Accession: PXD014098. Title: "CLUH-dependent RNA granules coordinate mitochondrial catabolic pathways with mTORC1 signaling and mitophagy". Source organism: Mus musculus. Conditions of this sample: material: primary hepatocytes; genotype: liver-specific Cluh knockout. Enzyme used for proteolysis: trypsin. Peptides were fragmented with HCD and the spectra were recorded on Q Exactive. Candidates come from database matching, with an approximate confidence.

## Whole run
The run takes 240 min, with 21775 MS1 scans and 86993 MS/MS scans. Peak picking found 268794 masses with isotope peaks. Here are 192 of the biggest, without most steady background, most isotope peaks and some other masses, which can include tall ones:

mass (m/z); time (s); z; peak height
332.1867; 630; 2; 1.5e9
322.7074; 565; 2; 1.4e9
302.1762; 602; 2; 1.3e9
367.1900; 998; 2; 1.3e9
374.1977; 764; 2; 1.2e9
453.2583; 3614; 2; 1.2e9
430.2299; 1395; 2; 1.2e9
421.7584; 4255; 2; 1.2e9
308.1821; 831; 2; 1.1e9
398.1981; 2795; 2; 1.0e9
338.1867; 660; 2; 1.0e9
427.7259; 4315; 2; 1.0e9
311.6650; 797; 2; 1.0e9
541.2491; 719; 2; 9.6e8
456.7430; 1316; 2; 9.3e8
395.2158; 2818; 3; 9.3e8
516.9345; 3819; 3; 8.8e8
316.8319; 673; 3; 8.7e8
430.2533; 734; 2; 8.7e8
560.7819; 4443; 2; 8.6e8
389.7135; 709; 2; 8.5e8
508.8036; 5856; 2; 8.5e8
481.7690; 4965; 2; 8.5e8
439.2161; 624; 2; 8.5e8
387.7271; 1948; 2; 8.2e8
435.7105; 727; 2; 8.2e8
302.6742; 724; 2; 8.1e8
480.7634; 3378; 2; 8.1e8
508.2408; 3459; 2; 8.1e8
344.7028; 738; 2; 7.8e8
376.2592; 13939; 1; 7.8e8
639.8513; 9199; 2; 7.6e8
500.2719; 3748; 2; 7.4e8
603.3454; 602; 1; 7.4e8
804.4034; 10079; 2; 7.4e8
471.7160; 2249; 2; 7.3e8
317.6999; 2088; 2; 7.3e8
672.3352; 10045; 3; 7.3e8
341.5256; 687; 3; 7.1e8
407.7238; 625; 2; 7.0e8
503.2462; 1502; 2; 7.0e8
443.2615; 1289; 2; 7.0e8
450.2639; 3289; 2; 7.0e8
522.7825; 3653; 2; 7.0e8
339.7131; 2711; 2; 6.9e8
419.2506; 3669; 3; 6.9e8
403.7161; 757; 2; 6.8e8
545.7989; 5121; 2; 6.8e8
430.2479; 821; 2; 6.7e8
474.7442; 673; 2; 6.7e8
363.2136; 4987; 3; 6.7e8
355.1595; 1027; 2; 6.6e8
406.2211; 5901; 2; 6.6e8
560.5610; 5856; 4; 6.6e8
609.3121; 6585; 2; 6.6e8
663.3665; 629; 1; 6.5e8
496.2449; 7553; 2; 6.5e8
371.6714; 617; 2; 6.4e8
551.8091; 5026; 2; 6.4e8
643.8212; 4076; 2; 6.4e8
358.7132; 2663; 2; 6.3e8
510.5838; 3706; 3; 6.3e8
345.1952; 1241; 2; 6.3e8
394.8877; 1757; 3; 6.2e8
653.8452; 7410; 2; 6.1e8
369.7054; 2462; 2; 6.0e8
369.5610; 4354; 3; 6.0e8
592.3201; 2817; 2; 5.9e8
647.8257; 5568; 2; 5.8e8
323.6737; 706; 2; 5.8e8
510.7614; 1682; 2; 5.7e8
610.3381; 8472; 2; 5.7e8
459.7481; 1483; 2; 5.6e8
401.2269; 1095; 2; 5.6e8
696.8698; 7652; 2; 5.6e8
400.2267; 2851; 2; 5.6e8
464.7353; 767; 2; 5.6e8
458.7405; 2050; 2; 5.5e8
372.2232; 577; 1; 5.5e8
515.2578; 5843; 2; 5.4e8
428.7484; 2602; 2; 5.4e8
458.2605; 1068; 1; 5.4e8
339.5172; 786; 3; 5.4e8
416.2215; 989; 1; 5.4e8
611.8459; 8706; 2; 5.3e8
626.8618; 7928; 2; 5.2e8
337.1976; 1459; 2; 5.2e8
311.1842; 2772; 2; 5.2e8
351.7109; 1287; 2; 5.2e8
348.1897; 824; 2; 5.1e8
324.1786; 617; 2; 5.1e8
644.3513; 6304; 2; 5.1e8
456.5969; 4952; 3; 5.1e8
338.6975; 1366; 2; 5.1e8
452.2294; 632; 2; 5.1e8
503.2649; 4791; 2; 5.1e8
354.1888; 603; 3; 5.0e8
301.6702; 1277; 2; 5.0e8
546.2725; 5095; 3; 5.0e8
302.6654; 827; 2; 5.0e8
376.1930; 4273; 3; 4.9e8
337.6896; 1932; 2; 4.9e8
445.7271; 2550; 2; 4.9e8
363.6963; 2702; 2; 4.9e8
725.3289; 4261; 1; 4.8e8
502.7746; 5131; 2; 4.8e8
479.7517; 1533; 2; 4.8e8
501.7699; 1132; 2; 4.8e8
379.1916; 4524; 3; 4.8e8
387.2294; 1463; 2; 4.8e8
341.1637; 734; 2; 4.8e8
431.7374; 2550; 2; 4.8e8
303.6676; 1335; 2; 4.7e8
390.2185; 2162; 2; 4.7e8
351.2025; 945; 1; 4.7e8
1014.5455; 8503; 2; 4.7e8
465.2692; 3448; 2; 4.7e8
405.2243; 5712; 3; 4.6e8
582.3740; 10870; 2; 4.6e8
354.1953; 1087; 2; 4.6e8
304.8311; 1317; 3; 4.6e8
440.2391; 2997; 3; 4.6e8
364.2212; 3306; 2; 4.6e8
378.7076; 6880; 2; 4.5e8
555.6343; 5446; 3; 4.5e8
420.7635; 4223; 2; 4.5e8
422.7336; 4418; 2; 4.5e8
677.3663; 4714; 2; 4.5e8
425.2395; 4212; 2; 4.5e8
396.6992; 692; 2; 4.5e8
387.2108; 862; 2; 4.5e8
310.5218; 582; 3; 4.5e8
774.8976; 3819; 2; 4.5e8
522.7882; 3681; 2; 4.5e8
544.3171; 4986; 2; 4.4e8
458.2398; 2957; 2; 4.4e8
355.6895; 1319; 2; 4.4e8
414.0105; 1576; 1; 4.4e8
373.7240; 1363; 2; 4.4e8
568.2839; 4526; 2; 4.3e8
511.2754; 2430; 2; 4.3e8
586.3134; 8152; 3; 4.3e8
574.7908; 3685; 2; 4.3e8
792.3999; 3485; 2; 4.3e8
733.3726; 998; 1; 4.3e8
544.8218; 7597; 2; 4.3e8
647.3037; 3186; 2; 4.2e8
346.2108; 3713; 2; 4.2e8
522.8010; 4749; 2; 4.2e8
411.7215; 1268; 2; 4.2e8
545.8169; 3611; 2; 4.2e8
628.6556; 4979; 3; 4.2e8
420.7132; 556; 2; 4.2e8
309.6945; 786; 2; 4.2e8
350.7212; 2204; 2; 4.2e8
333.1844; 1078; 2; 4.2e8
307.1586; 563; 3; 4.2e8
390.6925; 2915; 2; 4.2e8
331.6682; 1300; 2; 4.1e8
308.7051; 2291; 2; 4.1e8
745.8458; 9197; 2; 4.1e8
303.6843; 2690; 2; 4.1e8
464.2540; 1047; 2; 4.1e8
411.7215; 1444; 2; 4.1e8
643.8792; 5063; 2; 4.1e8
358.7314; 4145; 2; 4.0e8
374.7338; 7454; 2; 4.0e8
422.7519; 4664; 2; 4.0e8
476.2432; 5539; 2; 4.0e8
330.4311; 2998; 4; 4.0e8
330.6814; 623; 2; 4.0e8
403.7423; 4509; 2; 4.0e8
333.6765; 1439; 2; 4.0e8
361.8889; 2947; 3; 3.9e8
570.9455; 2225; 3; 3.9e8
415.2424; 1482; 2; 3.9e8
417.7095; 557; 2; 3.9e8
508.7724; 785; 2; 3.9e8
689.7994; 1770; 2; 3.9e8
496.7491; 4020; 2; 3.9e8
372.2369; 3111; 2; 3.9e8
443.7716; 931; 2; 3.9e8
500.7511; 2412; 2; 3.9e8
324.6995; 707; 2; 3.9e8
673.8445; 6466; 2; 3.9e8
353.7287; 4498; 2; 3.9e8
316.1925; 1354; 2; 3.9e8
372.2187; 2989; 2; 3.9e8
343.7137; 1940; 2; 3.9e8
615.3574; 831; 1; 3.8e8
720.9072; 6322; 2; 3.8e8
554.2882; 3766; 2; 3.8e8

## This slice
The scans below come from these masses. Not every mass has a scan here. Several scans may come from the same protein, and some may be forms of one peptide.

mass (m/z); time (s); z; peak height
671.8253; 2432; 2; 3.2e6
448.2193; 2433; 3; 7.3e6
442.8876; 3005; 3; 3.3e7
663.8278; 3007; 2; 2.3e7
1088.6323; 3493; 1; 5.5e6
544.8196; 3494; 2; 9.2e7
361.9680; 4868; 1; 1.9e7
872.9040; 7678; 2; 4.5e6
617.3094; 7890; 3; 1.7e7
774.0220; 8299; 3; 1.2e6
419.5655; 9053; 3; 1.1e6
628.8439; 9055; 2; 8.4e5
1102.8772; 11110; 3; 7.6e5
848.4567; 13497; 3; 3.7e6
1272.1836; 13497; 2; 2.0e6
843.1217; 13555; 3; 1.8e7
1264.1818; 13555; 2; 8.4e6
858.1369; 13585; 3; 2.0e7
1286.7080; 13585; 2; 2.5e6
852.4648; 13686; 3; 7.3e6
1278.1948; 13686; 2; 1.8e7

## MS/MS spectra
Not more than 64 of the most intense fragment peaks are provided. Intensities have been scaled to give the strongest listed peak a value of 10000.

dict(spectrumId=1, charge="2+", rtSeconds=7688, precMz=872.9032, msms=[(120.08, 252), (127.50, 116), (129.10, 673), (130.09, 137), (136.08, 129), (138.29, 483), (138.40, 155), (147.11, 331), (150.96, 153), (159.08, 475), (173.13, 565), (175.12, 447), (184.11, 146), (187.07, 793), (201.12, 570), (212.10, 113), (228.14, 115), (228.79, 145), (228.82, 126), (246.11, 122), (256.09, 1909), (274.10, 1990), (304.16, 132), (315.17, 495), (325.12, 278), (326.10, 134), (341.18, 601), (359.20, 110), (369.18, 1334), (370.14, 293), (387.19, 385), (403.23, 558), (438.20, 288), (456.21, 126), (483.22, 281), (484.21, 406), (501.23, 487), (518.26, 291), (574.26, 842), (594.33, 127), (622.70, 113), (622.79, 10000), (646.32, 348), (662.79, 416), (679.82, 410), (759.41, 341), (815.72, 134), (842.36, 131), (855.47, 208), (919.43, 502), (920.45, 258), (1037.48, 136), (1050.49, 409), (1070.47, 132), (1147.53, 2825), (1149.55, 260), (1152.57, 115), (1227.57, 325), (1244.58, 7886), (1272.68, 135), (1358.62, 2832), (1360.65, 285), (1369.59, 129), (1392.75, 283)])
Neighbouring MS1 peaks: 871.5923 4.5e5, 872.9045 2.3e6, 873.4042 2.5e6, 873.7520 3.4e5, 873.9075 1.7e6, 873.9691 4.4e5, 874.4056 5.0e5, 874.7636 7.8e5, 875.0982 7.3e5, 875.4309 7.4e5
Likeliest peptide: DASINPPMC[Carbamidomethyl]LQDVER - 0.99
Explained peaks: 159.08 a2; 173.13 SI-28 internal; 175.12 y1; 184.11 NP-28 internal; 187.07 b2; 201.12 SI internal; 212.10 NP internal; 228.14 IN internal; 246.11 a3; 256.09 b3-18; 274.10 b3; 304.16 y2; 315.17 SIN internal; 359.20 a4; 369.18 b4-18; 387.19 b4; 403.23 y3; 483.22 b5-18; 484.21 b5-17; 501.23 b5; 518.26 y4; 574.26 y9(2+); 622.79 y10(2+); 646.32 y5; 679.82 y11(2+); 759.41 y6; 919.43 y7; 1050.49 y8; 1147.53 y9; 1227.57 b11; 1244.58 y10; 1358.62 y11

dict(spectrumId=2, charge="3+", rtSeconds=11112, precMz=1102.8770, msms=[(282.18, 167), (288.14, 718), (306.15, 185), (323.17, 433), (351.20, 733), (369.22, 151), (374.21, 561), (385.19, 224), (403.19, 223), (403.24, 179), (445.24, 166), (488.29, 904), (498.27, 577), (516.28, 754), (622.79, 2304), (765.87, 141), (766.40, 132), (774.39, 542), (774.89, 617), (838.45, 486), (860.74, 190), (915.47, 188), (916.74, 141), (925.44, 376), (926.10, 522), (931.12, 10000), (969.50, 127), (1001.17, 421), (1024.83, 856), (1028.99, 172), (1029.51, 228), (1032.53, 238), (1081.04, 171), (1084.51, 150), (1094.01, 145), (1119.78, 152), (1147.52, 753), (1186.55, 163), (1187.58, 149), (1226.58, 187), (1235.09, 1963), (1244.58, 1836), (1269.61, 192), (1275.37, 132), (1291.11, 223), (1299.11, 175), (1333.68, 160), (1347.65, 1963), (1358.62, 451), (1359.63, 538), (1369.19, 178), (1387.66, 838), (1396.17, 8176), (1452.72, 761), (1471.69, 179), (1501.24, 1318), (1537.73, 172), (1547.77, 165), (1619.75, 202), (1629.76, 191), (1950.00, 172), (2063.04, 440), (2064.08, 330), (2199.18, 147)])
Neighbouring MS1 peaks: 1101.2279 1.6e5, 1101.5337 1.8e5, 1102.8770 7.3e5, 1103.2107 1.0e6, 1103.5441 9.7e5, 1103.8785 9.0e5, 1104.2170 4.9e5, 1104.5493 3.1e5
Against scan 1, the neutral mass is about 1561.82 Da heavier. Shared peaks include that scan's y3, y9, y10, y10(2+) and y11. Moved by the same mass: that scan's b5 to 2063.04 (b19 here).
Likeliest peptide: FSAPLPPQPWEGVRDASINPPMC[Carbamidomethyl]LQDVER - 0.99
Explained peaks: 282.18 APL internal; 288.14 b3-18; 306.15 b3; 323.17 PPQ internal; 385.19 b4-18; 403.19 b4; 403.24 y3; 488.29 a5; 498.27 b5-18; 516.28 b5; 622.79 y10(2+); 838.45 b8; 1001.17 y26(3+); 1028.99 y18(2+); 1084.51 y19-18(2+); 1147.52 y9; 1186.55 y20(2+); 1226.58 y10-18; 1235.09 y21(2+); 1244.58 y10; 1299.11 y22(2+); 1347.65 y23(2+); 1358.62 y11; 1359.63 y11+i; 1387.66 y24-17(2+); 1396.17 y24(2+); 1452.72 b26(2+); 1471.69 y12; 1501.24 y26(2+); 1629.76 y14; 2063.04 b19

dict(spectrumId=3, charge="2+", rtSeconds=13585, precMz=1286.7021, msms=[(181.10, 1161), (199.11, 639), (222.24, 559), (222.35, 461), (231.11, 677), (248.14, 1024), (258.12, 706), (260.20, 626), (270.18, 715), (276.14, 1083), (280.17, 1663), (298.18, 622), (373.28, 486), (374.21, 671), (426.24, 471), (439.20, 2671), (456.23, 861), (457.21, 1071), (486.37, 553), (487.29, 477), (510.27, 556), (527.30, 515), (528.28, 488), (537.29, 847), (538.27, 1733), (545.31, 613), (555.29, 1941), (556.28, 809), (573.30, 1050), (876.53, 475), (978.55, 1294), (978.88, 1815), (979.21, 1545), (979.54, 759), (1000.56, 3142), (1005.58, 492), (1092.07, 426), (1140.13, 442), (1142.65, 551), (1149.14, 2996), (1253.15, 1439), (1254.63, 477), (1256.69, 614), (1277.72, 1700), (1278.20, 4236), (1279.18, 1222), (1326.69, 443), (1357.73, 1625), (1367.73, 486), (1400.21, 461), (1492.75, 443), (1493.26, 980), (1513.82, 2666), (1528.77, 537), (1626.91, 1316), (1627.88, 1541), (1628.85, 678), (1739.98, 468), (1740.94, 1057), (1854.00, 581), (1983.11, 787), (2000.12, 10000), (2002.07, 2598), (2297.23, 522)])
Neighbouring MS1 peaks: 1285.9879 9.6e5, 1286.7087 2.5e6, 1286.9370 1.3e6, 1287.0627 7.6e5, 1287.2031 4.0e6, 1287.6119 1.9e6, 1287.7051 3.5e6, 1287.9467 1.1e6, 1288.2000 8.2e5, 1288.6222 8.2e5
Likeliest peptide: QFPTVPYLLGVTNHEFGWLLLK - 0.99
Explained peaks: 181.10 PT-18 internal; 199.11 PT internal; 248.14 a2; 258.12 b2-18; 260.20 y2; 270.18 LGV internal; 276.14 b2; 280.17 PTV-18 internal; 298.18 PTV internal; 373.28 y3; 374.21 PYL internal; 456.23 b4-18; 457.21 b4-17; 486.37 y4; 487.29 PYLL internal; 545.31 a5; 555.29 b5-18; 556.28 b5-17; 573.30 b5; 876.53 y7; 1000.56 y17(2+); 1005.58 y8; 1092.07 b19-17(2+); 1140.13 y20-18(2+); 1142.65 y9; 1149.14 y20(2+); 1256.69 y10; 1278.20 precursor-17(2+); 1357.73 y11; 1513.82 y13; 1626.91 y14; 1739.98 y15; 1983.11 y17-17; 2000.12 y17

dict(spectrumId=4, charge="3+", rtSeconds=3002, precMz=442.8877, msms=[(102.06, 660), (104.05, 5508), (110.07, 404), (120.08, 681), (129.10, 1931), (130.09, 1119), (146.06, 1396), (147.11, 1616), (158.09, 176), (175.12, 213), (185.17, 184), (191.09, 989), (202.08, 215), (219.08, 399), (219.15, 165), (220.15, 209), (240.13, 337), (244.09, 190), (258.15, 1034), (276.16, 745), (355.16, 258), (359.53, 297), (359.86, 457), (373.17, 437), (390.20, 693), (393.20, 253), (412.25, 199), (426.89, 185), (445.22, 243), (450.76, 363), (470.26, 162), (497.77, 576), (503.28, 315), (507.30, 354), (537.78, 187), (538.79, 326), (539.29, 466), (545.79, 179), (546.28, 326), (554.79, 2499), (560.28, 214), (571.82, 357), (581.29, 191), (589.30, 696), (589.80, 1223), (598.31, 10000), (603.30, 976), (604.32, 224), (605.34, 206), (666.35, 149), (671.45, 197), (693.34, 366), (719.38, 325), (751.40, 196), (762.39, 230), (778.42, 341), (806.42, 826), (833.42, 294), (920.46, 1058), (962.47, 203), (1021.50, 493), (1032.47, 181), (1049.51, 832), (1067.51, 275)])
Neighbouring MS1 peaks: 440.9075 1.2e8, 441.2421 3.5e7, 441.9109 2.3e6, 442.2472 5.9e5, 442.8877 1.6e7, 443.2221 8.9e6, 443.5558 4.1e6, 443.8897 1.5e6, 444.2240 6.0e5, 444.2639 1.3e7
Likeliest peptide: MSNSRFTLNEK - 0.99
Explained peaks: 102.06 immonium E; 104.05 immonium M; 120.08 immonium F; 129.10 y1-18; 130.09 y1-17; 147.11 y1; 191.09 a2; 202.08 SN internal; 219.08 b2; 244.09 NE internal; 258.15 y2-18; 276.16 y2; 373.17 y3-17; 390.20 y3; 445.22 SNSR internal; 497.77 y8(2+); 503.28 y4; 545.79 y9-18(2+); 546.28 y9-17(2+); 554.79 y9(2+); 589.30 y10-18(2+); 589.80 y10-17(2+); 598.31 y10(2+); 751.40 y6

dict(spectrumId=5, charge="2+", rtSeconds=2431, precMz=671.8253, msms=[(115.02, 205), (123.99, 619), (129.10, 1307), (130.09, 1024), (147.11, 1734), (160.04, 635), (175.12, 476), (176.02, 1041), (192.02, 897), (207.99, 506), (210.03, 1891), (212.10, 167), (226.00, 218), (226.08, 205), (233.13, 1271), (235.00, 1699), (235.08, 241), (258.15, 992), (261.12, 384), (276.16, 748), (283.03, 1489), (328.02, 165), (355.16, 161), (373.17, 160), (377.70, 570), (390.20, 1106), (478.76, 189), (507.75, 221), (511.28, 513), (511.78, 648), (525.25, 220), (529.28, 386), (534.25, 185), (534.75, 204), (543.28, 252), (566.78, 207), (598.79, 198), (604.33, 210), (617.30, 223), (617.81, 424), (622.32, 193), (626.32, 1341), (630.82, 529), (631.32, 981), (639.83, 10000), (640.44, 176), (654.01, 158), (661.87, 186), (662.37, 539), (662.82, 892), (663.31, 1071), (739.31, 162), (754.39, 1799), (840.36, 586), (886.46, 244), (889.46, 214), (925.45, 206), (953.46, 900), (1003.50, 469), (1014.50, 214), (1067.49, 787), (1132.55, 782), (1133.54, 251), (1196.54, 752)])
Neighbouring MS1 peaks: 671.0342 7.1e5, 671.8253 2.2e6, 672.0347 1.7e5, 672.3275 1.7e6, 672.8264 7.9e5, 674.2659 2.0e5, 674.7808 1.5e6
Relative to scan 4, this peptide measures about 15.99 Da heavier. The peaks in common include scan 4's y1, y2 and y3. Shifted by that mass: that scan's b2 to 235.08.
Likeliest peptide: M[Oxidation]SNSRFTLNEK - 0.99
Explained peaks: 129.10 y1-18; 130.09 y1-17; 147.11 y1; 235.08 b2; 258.15 y2-18; 276.16 y2; 373.17 y3-17; 390.20 y3; 525.25 b9-18(2+); 534.25 b9(2+); 534.75 b9(2+)+i; 604.33 y5; 639.83 precursor-64(2+); 662.82 precursor-18(2+); 663.31 precursor-17(2+); 739.31 b6; 840.36 b7; 889.46 b8-64; 925.45 a8; 953.46 b8; 1003.50 b9-64; 1067.49 b9; 1196.54 b10

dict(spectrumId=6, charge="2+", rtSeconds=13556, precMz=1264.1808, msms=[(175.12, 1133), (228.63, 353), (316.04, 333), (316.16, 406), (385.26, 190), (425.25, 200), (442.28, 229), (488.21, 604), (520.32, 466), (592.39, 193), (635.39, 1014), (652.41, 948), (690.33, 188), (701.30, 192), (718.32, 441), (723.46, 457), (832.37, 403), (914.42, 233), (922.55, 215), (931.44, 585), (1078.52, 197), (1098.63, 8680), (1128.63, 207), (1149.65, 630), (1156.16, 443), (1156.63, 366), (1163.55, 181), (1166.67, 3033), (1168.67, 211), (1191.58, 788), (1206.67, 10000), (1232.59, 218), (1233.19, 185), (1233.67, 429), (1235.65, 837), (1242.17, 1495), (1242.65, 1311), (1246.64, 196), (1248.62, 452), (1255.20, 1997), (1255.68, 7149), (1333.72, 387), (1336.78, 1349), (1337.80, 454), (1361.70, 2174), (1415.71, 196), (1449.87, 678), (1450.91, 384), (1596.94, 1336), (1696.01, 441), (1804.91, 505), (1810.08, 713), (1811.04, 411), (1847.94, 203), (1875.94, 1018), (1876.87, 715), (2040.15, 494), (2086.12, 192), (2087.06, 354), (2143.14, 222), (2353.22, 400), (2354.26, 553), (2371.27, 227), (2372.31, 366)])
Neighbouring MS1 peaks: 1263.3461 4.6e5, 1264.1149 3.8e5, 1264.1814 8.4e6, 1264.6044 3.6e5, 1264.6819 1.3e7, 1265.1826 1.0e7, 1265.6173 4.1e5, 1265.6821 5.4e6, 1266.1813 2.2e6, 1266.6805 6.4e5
Likeliest peptide: DTDRMVNVFLGIPFAQAPLGPLR - 0.99
Explained peaks: 175.12 y1; 385.26 y3; 425.25 y4-17; 442.28 y4; 488.21 b4; 635.39 y6-17; 652.41 y6; 690.33 a6; 701.30 b6-17; 718.32 b6; 723.46 y7; 832.37 b7; 914.42 b8-17; 922.55 y9; 931.44 b8; 1078.52 b9; 1098.63 y20(2+); 1149.65 y11-17; 1156.16 y21(2+); 1166.67 y11; 1191.58 b10; 1206.67 y22(2+); 1248.62 b11; 1255.20 precursor-18(2+); 1255.68 precursor-17(2+); 1336.78 y13; 1361.70 b12; 1449.87 y14; 1596.94 y15; 1696.01 y16; 1804.91 b16; 1810.08 y17; 1875.94 b17; 2040.15 y19; 2086.12 b19; 2143.14 b20; 2353.22 b22

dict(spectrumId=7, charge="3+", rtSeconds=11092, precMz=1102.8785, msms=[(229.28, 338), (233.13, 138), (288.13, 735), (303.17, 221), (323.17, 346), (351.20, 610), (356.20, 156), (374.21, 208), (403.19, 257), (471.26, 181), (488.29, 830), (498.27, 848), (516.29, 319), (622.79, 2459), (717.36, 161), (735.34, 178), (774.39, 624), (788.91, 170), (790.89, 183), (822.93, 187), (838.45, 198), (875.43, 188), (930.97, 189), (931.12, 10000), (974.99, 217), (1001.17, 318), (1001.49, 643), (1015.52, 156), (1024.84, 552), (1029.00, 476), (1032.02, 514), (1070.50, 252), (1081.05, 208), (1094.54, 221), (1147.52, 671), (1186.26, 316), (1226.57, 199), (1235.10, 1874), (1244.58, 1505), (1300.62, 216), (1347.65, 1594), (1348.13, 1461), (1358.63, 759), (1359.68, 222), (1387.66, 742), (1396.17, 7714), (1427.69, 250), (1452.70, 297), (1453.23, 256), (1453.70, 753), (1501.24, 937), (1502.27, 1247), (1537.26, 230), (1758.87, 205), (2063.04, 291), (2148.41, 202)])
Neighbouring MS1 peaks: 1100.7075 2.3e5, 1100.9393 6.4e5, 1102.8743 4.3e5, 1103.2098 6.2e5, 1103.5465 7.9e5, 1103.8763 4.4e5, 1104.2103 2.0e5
Same precursor as scan 2 and at about the same time. Recurring here: scan 2's y10(2+), y11, y18(2+), y21(2+), y23(2+), y24(2+), y26(2+) and y26(3+).
Likeliest peptide: FSAPLPPQPWEGVRDASINPPMC[Carbamidomethyl]LQDVER - 0.90
Explained peaks: 288.13 b3-18; 323.17 PPQ internal; 403.19 b4; 488.29 a5; 498.27 b5-18; 516.29 b5; 622.79 y10(2+); 838.45 b8; 974.99 b18(2+); 1001.17 y26(3+); 1024.84 y27(3+); 1029.00 y18(2+); 1032.02 b19(2+); 1147.52 y9; 1226.57 y10-18; 1235.10 y21(2+); 1244.58 y10; 1347.65 y23(2+); 1358.63 y11; 1387.66 y24-17(2+); 1396.17 y24(2+); 1452.70 b26(2+); 1453.70 y12-18; 1501.24 y26(2+); 2063.04 b19

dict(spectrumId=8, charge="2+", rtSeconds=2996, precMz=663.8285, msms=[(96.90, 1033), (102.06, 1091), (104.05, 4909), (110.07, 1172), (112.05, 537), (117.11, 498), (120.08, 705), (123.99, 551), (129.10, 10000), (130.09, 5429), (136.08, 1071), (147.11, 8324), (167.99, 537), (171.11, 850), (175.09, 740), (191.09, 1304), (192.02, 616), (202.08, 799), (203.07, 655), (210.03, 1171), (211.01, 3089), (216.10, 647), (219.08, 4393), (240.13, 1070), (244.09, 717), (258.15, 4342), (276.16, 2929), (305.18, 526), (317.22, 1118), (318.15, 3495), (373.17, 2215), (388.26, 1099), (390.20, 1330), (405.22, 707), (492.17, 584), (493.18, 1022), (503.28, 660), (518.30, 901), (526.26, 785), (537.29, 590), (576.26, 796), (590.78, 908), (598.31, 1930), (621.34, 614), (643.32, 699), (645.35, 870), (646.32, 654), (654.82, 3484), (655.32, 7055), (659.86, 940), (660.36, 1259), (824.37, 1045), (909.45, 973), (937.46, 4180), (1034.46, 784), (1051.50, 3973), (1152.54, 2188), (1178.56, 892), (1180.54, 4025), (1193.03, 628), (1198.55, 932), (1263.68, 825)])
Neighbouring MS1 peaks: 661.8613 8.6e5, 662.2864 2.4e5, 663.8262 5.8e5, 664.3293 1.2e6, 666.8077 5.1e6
The same neutral mass as scan 4, in a different charge state and at about the same time. The peaks in common include that scan's b2, y1, y2, y3, y4 and y10(2+).
Likeliest peptide: MSNSRFTLNEK - 0.99
Explained peaks: 102.06 immonium E; 104.05 immonium M; 120.08 immonium F; 129.10 y1-18; 130.09 y1-17; 147.11 y1; 191.09 a2; 202.08 SN internal; 216.10 NE-28 internal; 219.08 b2; 244.09 NE internal; 258.15 y2-18; 276.16 y2; 373.17 y3-17; 390.20 y3; 503.28 y4; 526.26 b9(2+); 576.26 b5; 590.78 b10(2+); 598.31 y10(2+); 654.82 precursor-18(2+); 655.32 precursor-17(2+); 824.37 b7; 937.46 b8; 1034.46 b9-17; 1051.50 b9; 1152.54 a10; 1180.54 b10

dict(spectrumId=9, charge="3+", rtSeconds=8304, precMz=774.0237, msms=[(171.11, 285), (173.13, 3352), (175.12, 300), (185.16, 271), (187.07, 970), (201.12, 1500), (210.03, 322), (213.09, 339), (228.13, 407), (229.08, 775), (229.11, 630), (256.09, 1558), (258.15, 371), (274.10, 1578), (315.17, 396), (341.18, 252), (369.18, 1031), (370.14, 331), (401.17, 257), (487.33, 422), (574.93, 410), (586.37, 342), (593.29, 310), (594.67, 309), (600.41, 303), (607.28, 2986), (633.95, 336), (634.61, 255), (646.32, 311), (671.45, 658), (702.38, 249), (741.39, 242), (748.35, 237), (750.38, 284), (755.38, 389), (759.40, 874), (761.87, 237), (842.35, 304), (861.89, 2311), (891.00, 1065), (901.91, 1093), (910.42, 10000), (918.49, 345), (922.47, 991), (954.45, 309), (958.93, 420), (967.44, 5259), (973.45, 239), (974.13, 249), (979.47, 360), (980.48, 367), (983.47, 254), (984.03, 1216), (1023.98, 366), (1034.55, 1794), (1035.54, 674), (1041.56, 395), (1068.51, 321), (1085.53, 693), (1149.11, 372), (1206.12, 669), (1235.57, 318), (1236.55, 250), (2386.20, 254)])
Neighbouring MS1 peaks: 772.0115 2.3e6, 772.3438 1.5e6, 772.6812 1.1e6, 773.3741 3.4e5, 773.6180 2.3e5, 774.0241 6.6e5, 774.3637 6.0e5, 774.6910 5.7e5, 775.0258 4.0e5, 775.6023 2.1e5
Against scan 1, the neutral mass is about 575.26 Da heavier. The peaks in common include that scan's b2, b3 and y1. Moved by the same mass, divided by the ion's charge: that scan's y9(2+) to 861.89 (y14(2+) here), y10(2+) to 910.42 (y15(2+) here), y11(2+) to 967.44 (y16(2+) here).
Likeliest peptide: DASINPPMC[Carbamidomethyl]LQDVERMSNSR - 0.90
Explained peaks: 173.13 SI-28 internal; 175.12 y1; 187.07 b2; 201.12 SI internal; 228.13 IN internal; 256.09 b3-18; 274.10 b3; 315.17 SIN internal; 369.18 b4-18; 861.89 y14(2+); 901.91 y15-17(2+); 910.42 y15(2+); 958.93 y16-17(2+); 967.44 y16(2+); 1023.98 y17(2+)

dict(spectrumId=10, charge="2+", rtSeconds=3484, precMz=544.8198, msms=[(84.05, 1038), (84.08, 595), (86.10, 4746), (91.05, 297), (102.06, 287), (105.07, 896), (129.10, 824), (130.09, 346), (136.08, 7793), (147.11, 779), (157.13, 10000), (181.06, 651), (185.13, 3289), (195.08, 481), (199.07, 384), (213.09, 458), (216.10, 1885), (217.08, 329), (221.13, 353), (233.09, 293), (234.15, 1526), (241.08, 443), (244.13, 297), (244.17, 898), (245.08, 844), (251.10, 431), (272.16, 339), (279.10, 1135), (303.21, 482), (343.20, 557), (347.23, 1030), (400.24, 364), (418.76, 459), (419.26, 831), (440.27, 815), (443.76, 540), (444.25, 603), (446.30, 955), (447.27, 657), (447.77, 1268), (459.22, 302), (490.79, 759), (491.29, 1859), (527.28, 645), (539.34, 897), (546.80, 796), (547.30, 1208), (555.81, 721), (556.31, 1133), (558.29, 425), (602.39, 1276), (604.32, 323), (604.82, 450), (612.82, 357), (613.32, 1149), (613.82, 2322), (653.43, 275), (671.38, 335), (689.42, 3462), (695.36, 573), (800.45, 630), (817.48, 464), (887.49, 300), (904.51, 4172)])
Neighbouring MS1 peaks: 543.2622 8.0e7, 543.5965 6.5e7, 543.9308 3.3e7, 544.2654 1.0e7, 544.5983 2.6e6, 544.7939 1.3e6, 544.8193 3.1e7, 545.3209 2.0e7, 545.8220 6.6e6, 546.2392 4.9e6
Likeliest peptide: AISQSGVVISK - 0.99
Explained peaks: 84.05 immonium Q-17; 84.08 immonium K-17; 86.10 immonium L/I; 129.10 y1-18; 130.09 y1-17; 147.11 y1; 157.13 a2; 185.13 b2; 216.10 SQ internal; 234.15 y2; 244.13 SGV internal; 244.17 a3; 272.16 b3; 343.20 SGVV internal; 347.23 y3; 400.24 y8-18(2+); 443.76 y9-18(2+); 444.25 y9-17(2+); 446.30 y4; 602.39 y6; 689.42 y7; 800.45 y8-17; 817.48 y8; 887.49 y9-17; 904.51 y9

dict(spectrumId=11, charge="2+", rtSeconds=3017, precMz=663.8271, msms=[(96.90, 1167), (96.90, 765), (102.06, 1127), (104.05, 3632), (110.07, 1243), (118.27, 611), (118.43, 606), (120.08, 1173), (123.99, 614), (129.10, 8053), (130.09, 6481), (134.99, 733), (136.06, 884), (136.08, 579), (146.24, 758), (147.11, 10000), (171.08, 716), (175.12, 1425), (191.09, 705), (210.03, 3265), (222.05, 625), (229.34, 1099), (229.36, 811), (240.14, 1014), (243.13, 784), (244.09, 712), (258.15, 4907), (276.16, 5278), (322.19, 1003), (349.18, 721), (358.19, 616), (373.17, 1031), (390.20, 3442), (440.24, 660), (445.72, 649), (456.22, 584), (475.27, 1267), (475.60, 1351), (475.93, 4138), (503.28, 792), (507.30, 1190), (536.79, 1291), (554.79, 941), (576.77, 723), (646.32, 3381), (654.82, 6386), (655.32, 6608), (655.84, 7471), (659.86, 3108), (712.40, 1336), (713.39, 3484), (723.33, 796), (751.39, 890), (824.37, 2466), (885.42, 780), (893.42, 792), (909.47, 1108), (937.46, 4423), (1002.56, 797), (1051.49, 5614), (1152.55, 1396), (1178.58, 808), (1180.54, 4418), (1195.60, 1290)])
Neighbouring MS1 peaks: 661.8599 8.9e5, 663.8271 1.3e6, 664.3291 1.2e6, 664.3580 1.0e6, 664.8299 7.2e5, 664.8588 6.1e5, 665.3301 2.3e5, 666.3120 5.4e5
The same neutral mass as scan 4, at another charge and at about the same time. The peaks in common include that scan's y1, y2, y3, y4, y6 and y9(2+).
Likeliest peptide: MSNSRFTLNEK - 0.99
Explained peaks: 102.06 immonium E; 104.05 immonium M; 120.08 immonium F; 129.10 y1-18; 130.09 y1-17; 147.11 y1; 191.09 a2; 244.09 NE internal; 258.15 y2-18; 276.16 y2; 373.17 y3-17; 390.20 y3; 503.28 y4; 554.79 y9(2+); 654.82 precursor-18(2+); 655.32 precursor-17(2+); 723.33 b6; 751.39 y6; 824.37 b7; 937.46 b8; 1051.49 b9; 1152.55 a10; 1178.58 y10-17; 1180.54 b10; 1195.60 y10

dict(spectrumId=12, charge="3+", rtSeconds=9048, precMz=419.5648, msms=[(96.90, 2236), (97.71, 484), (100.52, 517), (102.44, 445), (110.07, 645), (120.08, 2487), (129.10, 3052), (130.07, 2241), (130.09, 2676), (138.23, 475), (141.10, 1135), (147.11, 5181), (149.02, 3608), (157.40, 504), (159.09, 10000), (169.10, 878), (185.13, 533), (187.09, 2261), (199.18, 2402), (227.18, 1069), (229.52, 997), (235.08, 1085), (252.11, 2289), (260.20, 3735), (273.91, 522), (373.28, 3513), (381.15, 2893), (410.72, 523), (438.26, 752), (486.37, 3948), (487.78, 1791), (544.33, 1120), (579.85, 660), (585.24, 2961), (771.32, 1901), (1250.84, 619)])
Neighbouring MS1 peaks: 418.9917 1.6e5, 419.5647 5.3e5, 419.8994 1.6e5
Compared with scan 3, this peptide measures about 1315.72 Da lighter. The peaks in common include scan 3's y2, y3 and y4.
Likeliest peptide: NHEFGWLLLK - 0.99
Explained peaks: 110.07 immonium H; 120.08 immonium F; 129.10 y1-18; 130.09 y1-17; 147.11 y1; 159.09 immonium W; 199.18 LL-28 internal; 227.18 LL internal; 235.08 b2-17; 252.11 b2; 260.20 y2; 373.28 y3; 381.15 b3; 486.37 y4; 585.24 b5; 771.32 b6

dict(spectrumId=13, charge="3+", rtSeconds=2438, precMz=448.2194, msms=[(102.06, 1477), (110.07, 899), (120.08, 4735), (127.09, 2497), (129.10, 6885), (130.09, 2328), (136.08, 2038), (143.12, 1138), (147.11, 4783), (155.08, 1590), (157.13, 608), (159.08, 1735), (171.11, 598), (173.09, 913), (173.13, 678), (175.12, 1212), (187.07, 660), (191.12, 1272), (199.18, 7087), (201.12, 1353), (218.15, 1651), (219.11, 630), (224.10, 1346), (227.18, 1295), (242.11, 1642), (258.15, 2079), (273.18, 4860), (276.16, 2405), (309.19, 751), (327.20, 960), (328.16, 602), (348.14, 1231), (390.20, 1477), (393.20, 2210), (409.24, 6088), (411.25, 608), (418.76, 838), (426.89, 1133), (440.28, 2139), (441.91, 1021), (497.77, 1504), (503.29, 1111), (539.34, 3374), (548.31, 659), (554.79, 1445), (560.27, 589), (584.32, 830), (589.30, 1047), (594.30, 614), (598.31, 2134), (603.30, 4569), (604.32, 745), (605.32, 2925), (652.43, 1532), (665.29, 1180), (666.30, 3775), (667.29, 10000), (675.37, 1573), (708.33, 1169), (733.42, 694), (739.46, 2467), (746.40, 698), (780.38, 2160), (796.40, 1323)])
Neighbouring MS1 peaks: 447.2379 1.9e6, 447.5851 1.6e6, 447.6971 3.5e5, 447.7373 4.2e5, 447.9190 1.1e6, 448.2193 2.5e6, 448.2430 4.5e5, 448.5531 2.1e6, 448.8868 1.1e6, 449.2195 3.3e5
Same neutral mass as scan 5, in a different charge state and at about the same time. Recurring here: scan 5's y1, y2 and y3.
Likeliest peptide: M[Oxidation]SNSRFTLNEK - 0.99
Explained peaks: 102.06 immonium E; 120.08 immonium F; 129.10 y1-18; 130.09 y1-17; 147.11 y1; 258.15 y2-18; 276.16 y2; 390.20 y3; 426.89 precursor-64(3+); 497.77 y8(2+); 503.29 y4; 554.79 y9(2+); 589.30 y10-18(2+); 598.31 y10(2+)

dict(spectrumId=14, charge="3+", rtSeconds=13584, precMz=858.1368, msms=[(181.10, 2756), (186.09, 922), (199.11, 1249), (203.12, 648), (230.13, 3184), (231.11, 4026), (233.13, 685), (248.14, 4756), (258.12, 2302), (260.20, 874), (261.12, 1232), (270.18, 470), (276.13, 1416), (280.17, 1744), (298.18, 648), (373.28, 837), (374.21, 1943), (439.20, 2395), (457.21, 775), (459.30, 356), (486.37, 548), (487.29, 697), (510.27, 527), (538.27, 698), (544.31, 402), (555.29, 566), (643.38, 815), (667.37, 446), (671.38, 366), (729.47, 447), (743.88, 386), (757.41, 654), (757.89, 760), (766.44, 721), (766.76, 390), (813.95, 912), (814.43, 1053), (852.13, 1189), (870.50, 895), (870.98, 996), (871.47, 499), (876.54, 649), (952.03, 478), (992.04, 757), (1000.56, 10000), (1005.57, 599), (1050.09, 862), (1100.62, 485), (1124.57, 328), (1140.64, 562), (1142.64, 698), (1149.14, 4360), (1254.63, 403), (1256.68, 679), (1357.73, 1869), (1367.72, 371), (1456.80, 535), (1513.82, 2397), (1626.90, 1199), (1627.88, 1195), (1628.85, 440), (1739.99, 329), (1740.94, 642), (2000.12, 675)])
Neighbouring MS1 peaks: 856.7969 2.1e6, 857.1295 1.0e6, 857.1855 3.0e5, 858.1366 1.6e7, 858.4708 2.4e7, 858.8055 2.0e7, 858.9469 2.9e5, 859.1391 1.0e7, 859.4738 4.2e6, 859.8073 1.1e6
Same neutral mass as scan 3, at another charge and at about the same time. Recurring here: that scan's y9, y10, y11, y13, y14, y15, y17(2+) and y20(2+).
Likeliest peptide: QFPTVPYLLGVTNHEFGWLLLK - 0.99
Explained peaks: 181.10 PT-18 internal; 199.11 PT internal; 233.13 PY-28 internal; 248.14 a2; 258.12 b2-18; 260.20 y2; 261.12 PY internal; 270.18 LGV internal; 276.13 b2; 280.17 PTV-18 internal; 298.18 PTV internal; 373.28 y3; 374.21 PYL internal; 457.21 b4-17; 486.37 y4; 487.29 PYLL internal; 544.31 PYLLG internal; 555.29 b5-18; 643.38 PYLLGV internal; 671.38 PTVPYL internal; 757.41 y13(2+); 813.95 y14(2+); 852.13 precursor-18(3+); 870.50 y15(2+); 876.54 y7; 952.03 y16(2+); 992.04 y17-17(2+); 1000.56 y17(2+); 1005.57 y8; 1050.09 y18(2+); 1100.62 y19(2+); 1140.64 y20-17(2+); 1142.64 y9; 1149.14 y20(2+); 1256.68 y10; 1357.73 y11; 1456.80 y12; 1513.82 y13; 1626.90 y14; 1739.99 y15

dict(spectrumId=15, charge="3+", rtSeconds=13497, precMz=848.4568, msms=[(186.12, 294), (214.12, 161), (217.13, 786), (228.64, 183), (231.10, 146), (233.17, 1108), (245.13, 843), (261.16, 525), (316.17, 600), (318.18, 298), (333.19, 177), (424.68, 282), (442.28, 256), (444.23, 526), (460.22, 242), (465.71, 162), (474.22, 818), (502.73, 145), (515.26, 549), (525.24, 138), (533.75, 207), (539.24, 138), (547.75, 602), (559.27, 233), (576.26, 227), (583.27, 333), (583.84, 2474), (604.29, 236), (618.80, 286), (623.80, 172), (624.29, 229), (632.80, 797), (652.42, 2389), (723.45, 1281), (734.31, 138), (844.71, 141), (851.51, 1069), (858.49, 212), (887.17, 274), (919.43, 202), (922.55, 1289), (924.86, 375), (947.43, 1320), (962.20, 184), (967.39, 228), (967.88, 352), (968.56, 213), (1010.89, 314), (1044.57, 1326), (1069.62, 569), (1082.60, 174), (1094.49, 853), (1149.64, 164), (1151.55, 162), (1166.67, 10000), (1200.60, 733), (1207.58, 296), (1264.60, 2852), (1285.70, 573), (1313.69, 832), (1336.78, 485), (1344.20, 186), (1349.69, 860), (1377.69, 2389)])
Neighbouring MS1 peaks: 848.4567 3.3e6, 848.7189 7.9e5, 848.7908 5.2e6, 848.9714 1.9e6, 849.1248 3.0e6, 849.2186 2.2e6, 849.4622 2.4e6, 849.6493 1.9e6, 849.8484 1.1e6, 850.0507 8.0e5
Relative to scan 6, this peptide measures about 16.00 Da heavier. The peaks in common include that scan's y4, y6, y7, y9, y11 and y13. Moved by the same mass: that scan's b6 to 734.31, b8 to 947.43, b9 to 1094.49, b10 to 1207.58, b11 to 1264.60.
Likeliest peptide: DTDRM[Oxidation]VNVFLGIPFAQAPLGPLR - 0.99
Explained peaks: 186.12 VN-28 internal; 214.12 VN internal; 217.13 PF-28 internal; 233.17 FL-28 internal; 245.13 PF internal; 261.16 FL internal; 316.17 PFA internal; 318.18 FLG internal; 424.68 b7(2+); 442.28 y4; 444.23 PFAQ internal; 465.71 b8-17(2+); 474.22 b8(2+); 515.26 PFAQA internal; 539.24 b9-17(2+); 547.75 b9(2+); 583.84 y11(2+); 604.29 b10(2+); 623.80 b11-18(2+); 624.29 b11-17(2+); 632.80 b11(2+); 652.42 y6; 723.45 y7; 734.31 b6; 851.51 y8; 919.43 a8; 922.55 y9; 947.43 b8; 1069.62 y10; 1094.49 b9; 1149.64 y11-17; 1166.67 y11; 1200.60 b11-64; 1207.58 b10; 1264.60 b11; 1313.69 b12-64; 1336.78 y13; 1349.69 a12; 1377.69 b12

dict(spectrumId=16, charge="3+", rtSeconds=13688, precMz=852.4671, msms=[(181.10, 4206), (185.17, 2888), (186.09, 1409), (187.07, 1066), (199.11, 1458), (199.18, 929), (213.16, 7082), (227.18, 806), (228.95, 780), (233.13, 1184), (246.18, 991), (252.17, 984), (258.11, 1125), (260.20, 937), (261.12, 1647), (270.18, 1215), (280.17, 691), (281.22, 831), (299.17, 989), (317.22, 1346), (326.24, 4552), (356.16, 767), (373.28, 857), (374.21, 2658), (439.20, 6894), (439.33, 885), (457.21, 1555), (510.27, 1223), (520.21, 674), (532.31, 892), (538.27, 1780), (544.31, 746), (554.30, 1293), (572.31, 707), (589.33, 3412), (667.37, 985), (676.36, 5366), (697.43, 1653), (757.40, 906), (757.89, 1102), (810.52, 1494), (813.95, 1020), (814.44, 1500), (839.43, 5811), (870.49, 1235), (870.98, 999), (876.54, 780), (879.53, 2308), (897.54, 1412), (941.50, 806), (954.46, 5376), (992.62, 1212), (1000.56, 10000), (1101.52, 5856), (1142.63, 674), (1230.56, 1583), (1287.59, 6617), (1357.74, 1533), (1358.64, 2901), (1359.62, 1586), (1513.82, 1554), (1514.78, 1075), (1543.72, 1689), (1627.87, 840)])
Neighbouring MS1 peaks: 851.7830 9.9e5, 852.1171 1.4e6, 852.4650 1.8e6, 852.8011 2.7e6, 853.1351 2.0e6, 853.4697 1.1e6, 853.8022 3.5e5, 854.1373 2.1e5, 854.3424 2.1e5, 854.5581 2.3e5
Against scan 14, this peptide measures about 17.01 Da lighter. The peaks in common include scan 14's y7, y9, y11, y13, y13(2+), y14(2+), y15(2+) and y17(2+).
Likeliest peptide: [Gln->pyro-Glu]-QFPTVPYLLGVTNHEFGWLLLK - 0.90
Explained peaks: 260.20 y2; 270.18 LGV internal; 356.16 b3; 373.28 y3; 374.21 PYL internal; 439.20 b4-18; 457.21 b4; 538.27 b5-18; 544.31 PYLLG internal; 757.40 y13(2+); 813.95 y14(2+); 870.49 y15(2+); 876.54 y7; 1000.56 y17(2+); 1142.63 y9; 1357.74 y11; 1513.82 y13
Apparently also in the isolation window: VLILGSGGLSIGQAGEFDYSGSQAVK, charge 3, m/z 851.78; its peaks: 213.16 b2; 246.18 y2; 317.22 y3; 326.24 b3; 439.33 b4; 532.31 y5; 589.33 y6; 676.36 y7; 697.43 b8; 839.43 y8; 897.54 b10; 954.46 y9; 1101.52 y10; 1230.56 y11; 1287.59 y12

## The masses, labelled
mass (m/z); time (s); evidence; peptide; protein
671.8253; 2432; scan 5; M[Oxidation]SNSRFTLNEK; Ces3a
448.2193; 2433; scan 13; M[Oxidation]SNSRFTLNEK; Ces3a
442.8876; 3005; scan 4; MSNSRFTLNEK; Ces3a
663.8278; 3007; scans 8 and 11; MSNSRFTLNEK; Ces3a
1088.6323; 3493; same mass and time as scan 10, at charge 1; AISQSGVVISK; Ces3a
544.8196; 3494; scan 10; AISQSGVVISK; Ces3a
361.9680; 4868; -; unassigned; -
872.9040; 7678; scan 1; DASINPPMC[Carbamidomethyl]LQDVER; Ces3a
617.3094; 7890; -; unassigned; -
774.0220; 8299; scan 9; DASINPPMC[Carbamidomethyl]LQDVERMSNSR; Ces3a
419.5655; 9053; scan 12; NHEFGWLLLK; Ces3a (or a close relative)
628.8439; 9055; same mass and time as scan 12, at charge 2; NHEFGWLLLK; Ces3a (or a close relative)
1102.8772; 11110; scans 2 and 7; FSAPLPPQPWEGVRDASINPPMC[Carbamidomethyl]LQDVER; Ces3a
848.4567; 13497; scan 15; DTDRM[Oxidation]VNVFLGIPFAQAPLGPLR; Ces3a
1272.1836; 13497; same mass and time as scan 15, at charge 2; DTDRM[Oxidation]VNVFLGIPFAQAPLGPLR; Ces3a
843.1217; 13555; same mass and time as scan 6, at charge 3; DTDRMVNVFLGIPFAQAPLGPLR; Ces3a
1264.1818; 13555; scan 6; DTDRMVNVFLGIPFAQAPLGPLR; Ces3a
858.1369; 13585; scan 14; QFPTVPYLLGVTNHEFGWLLLK; Ces3a (or a close relative)
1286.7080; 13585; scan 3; QFPTVPYLLGVTNHEFGWLLLK; Ces3a (or a close relative)
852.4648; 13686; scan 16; [Gln->pyro-Glu]-QFPTVPYLLGVTNHEFGWLLLK; Ces3a (or a close relative)
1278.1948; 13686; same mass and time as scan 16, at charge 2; [Gln->pyro-Glu]-QFPTVPYLLGVTNHEFGWLLLK; Ces3a (or a close relative)

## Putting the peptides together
- Scans 1, 2, 3, 4, 5, 6, 7, 8, 9, 10, 11, 12, 13, 14, 15 and 16: 8 peptides of Carboxylesterase 3A (Ces3a, Q63880). These scans cover residues 55-117, 254-264 and 333-354 of its 571 residues. 2 of the peptides could also come from a close relative.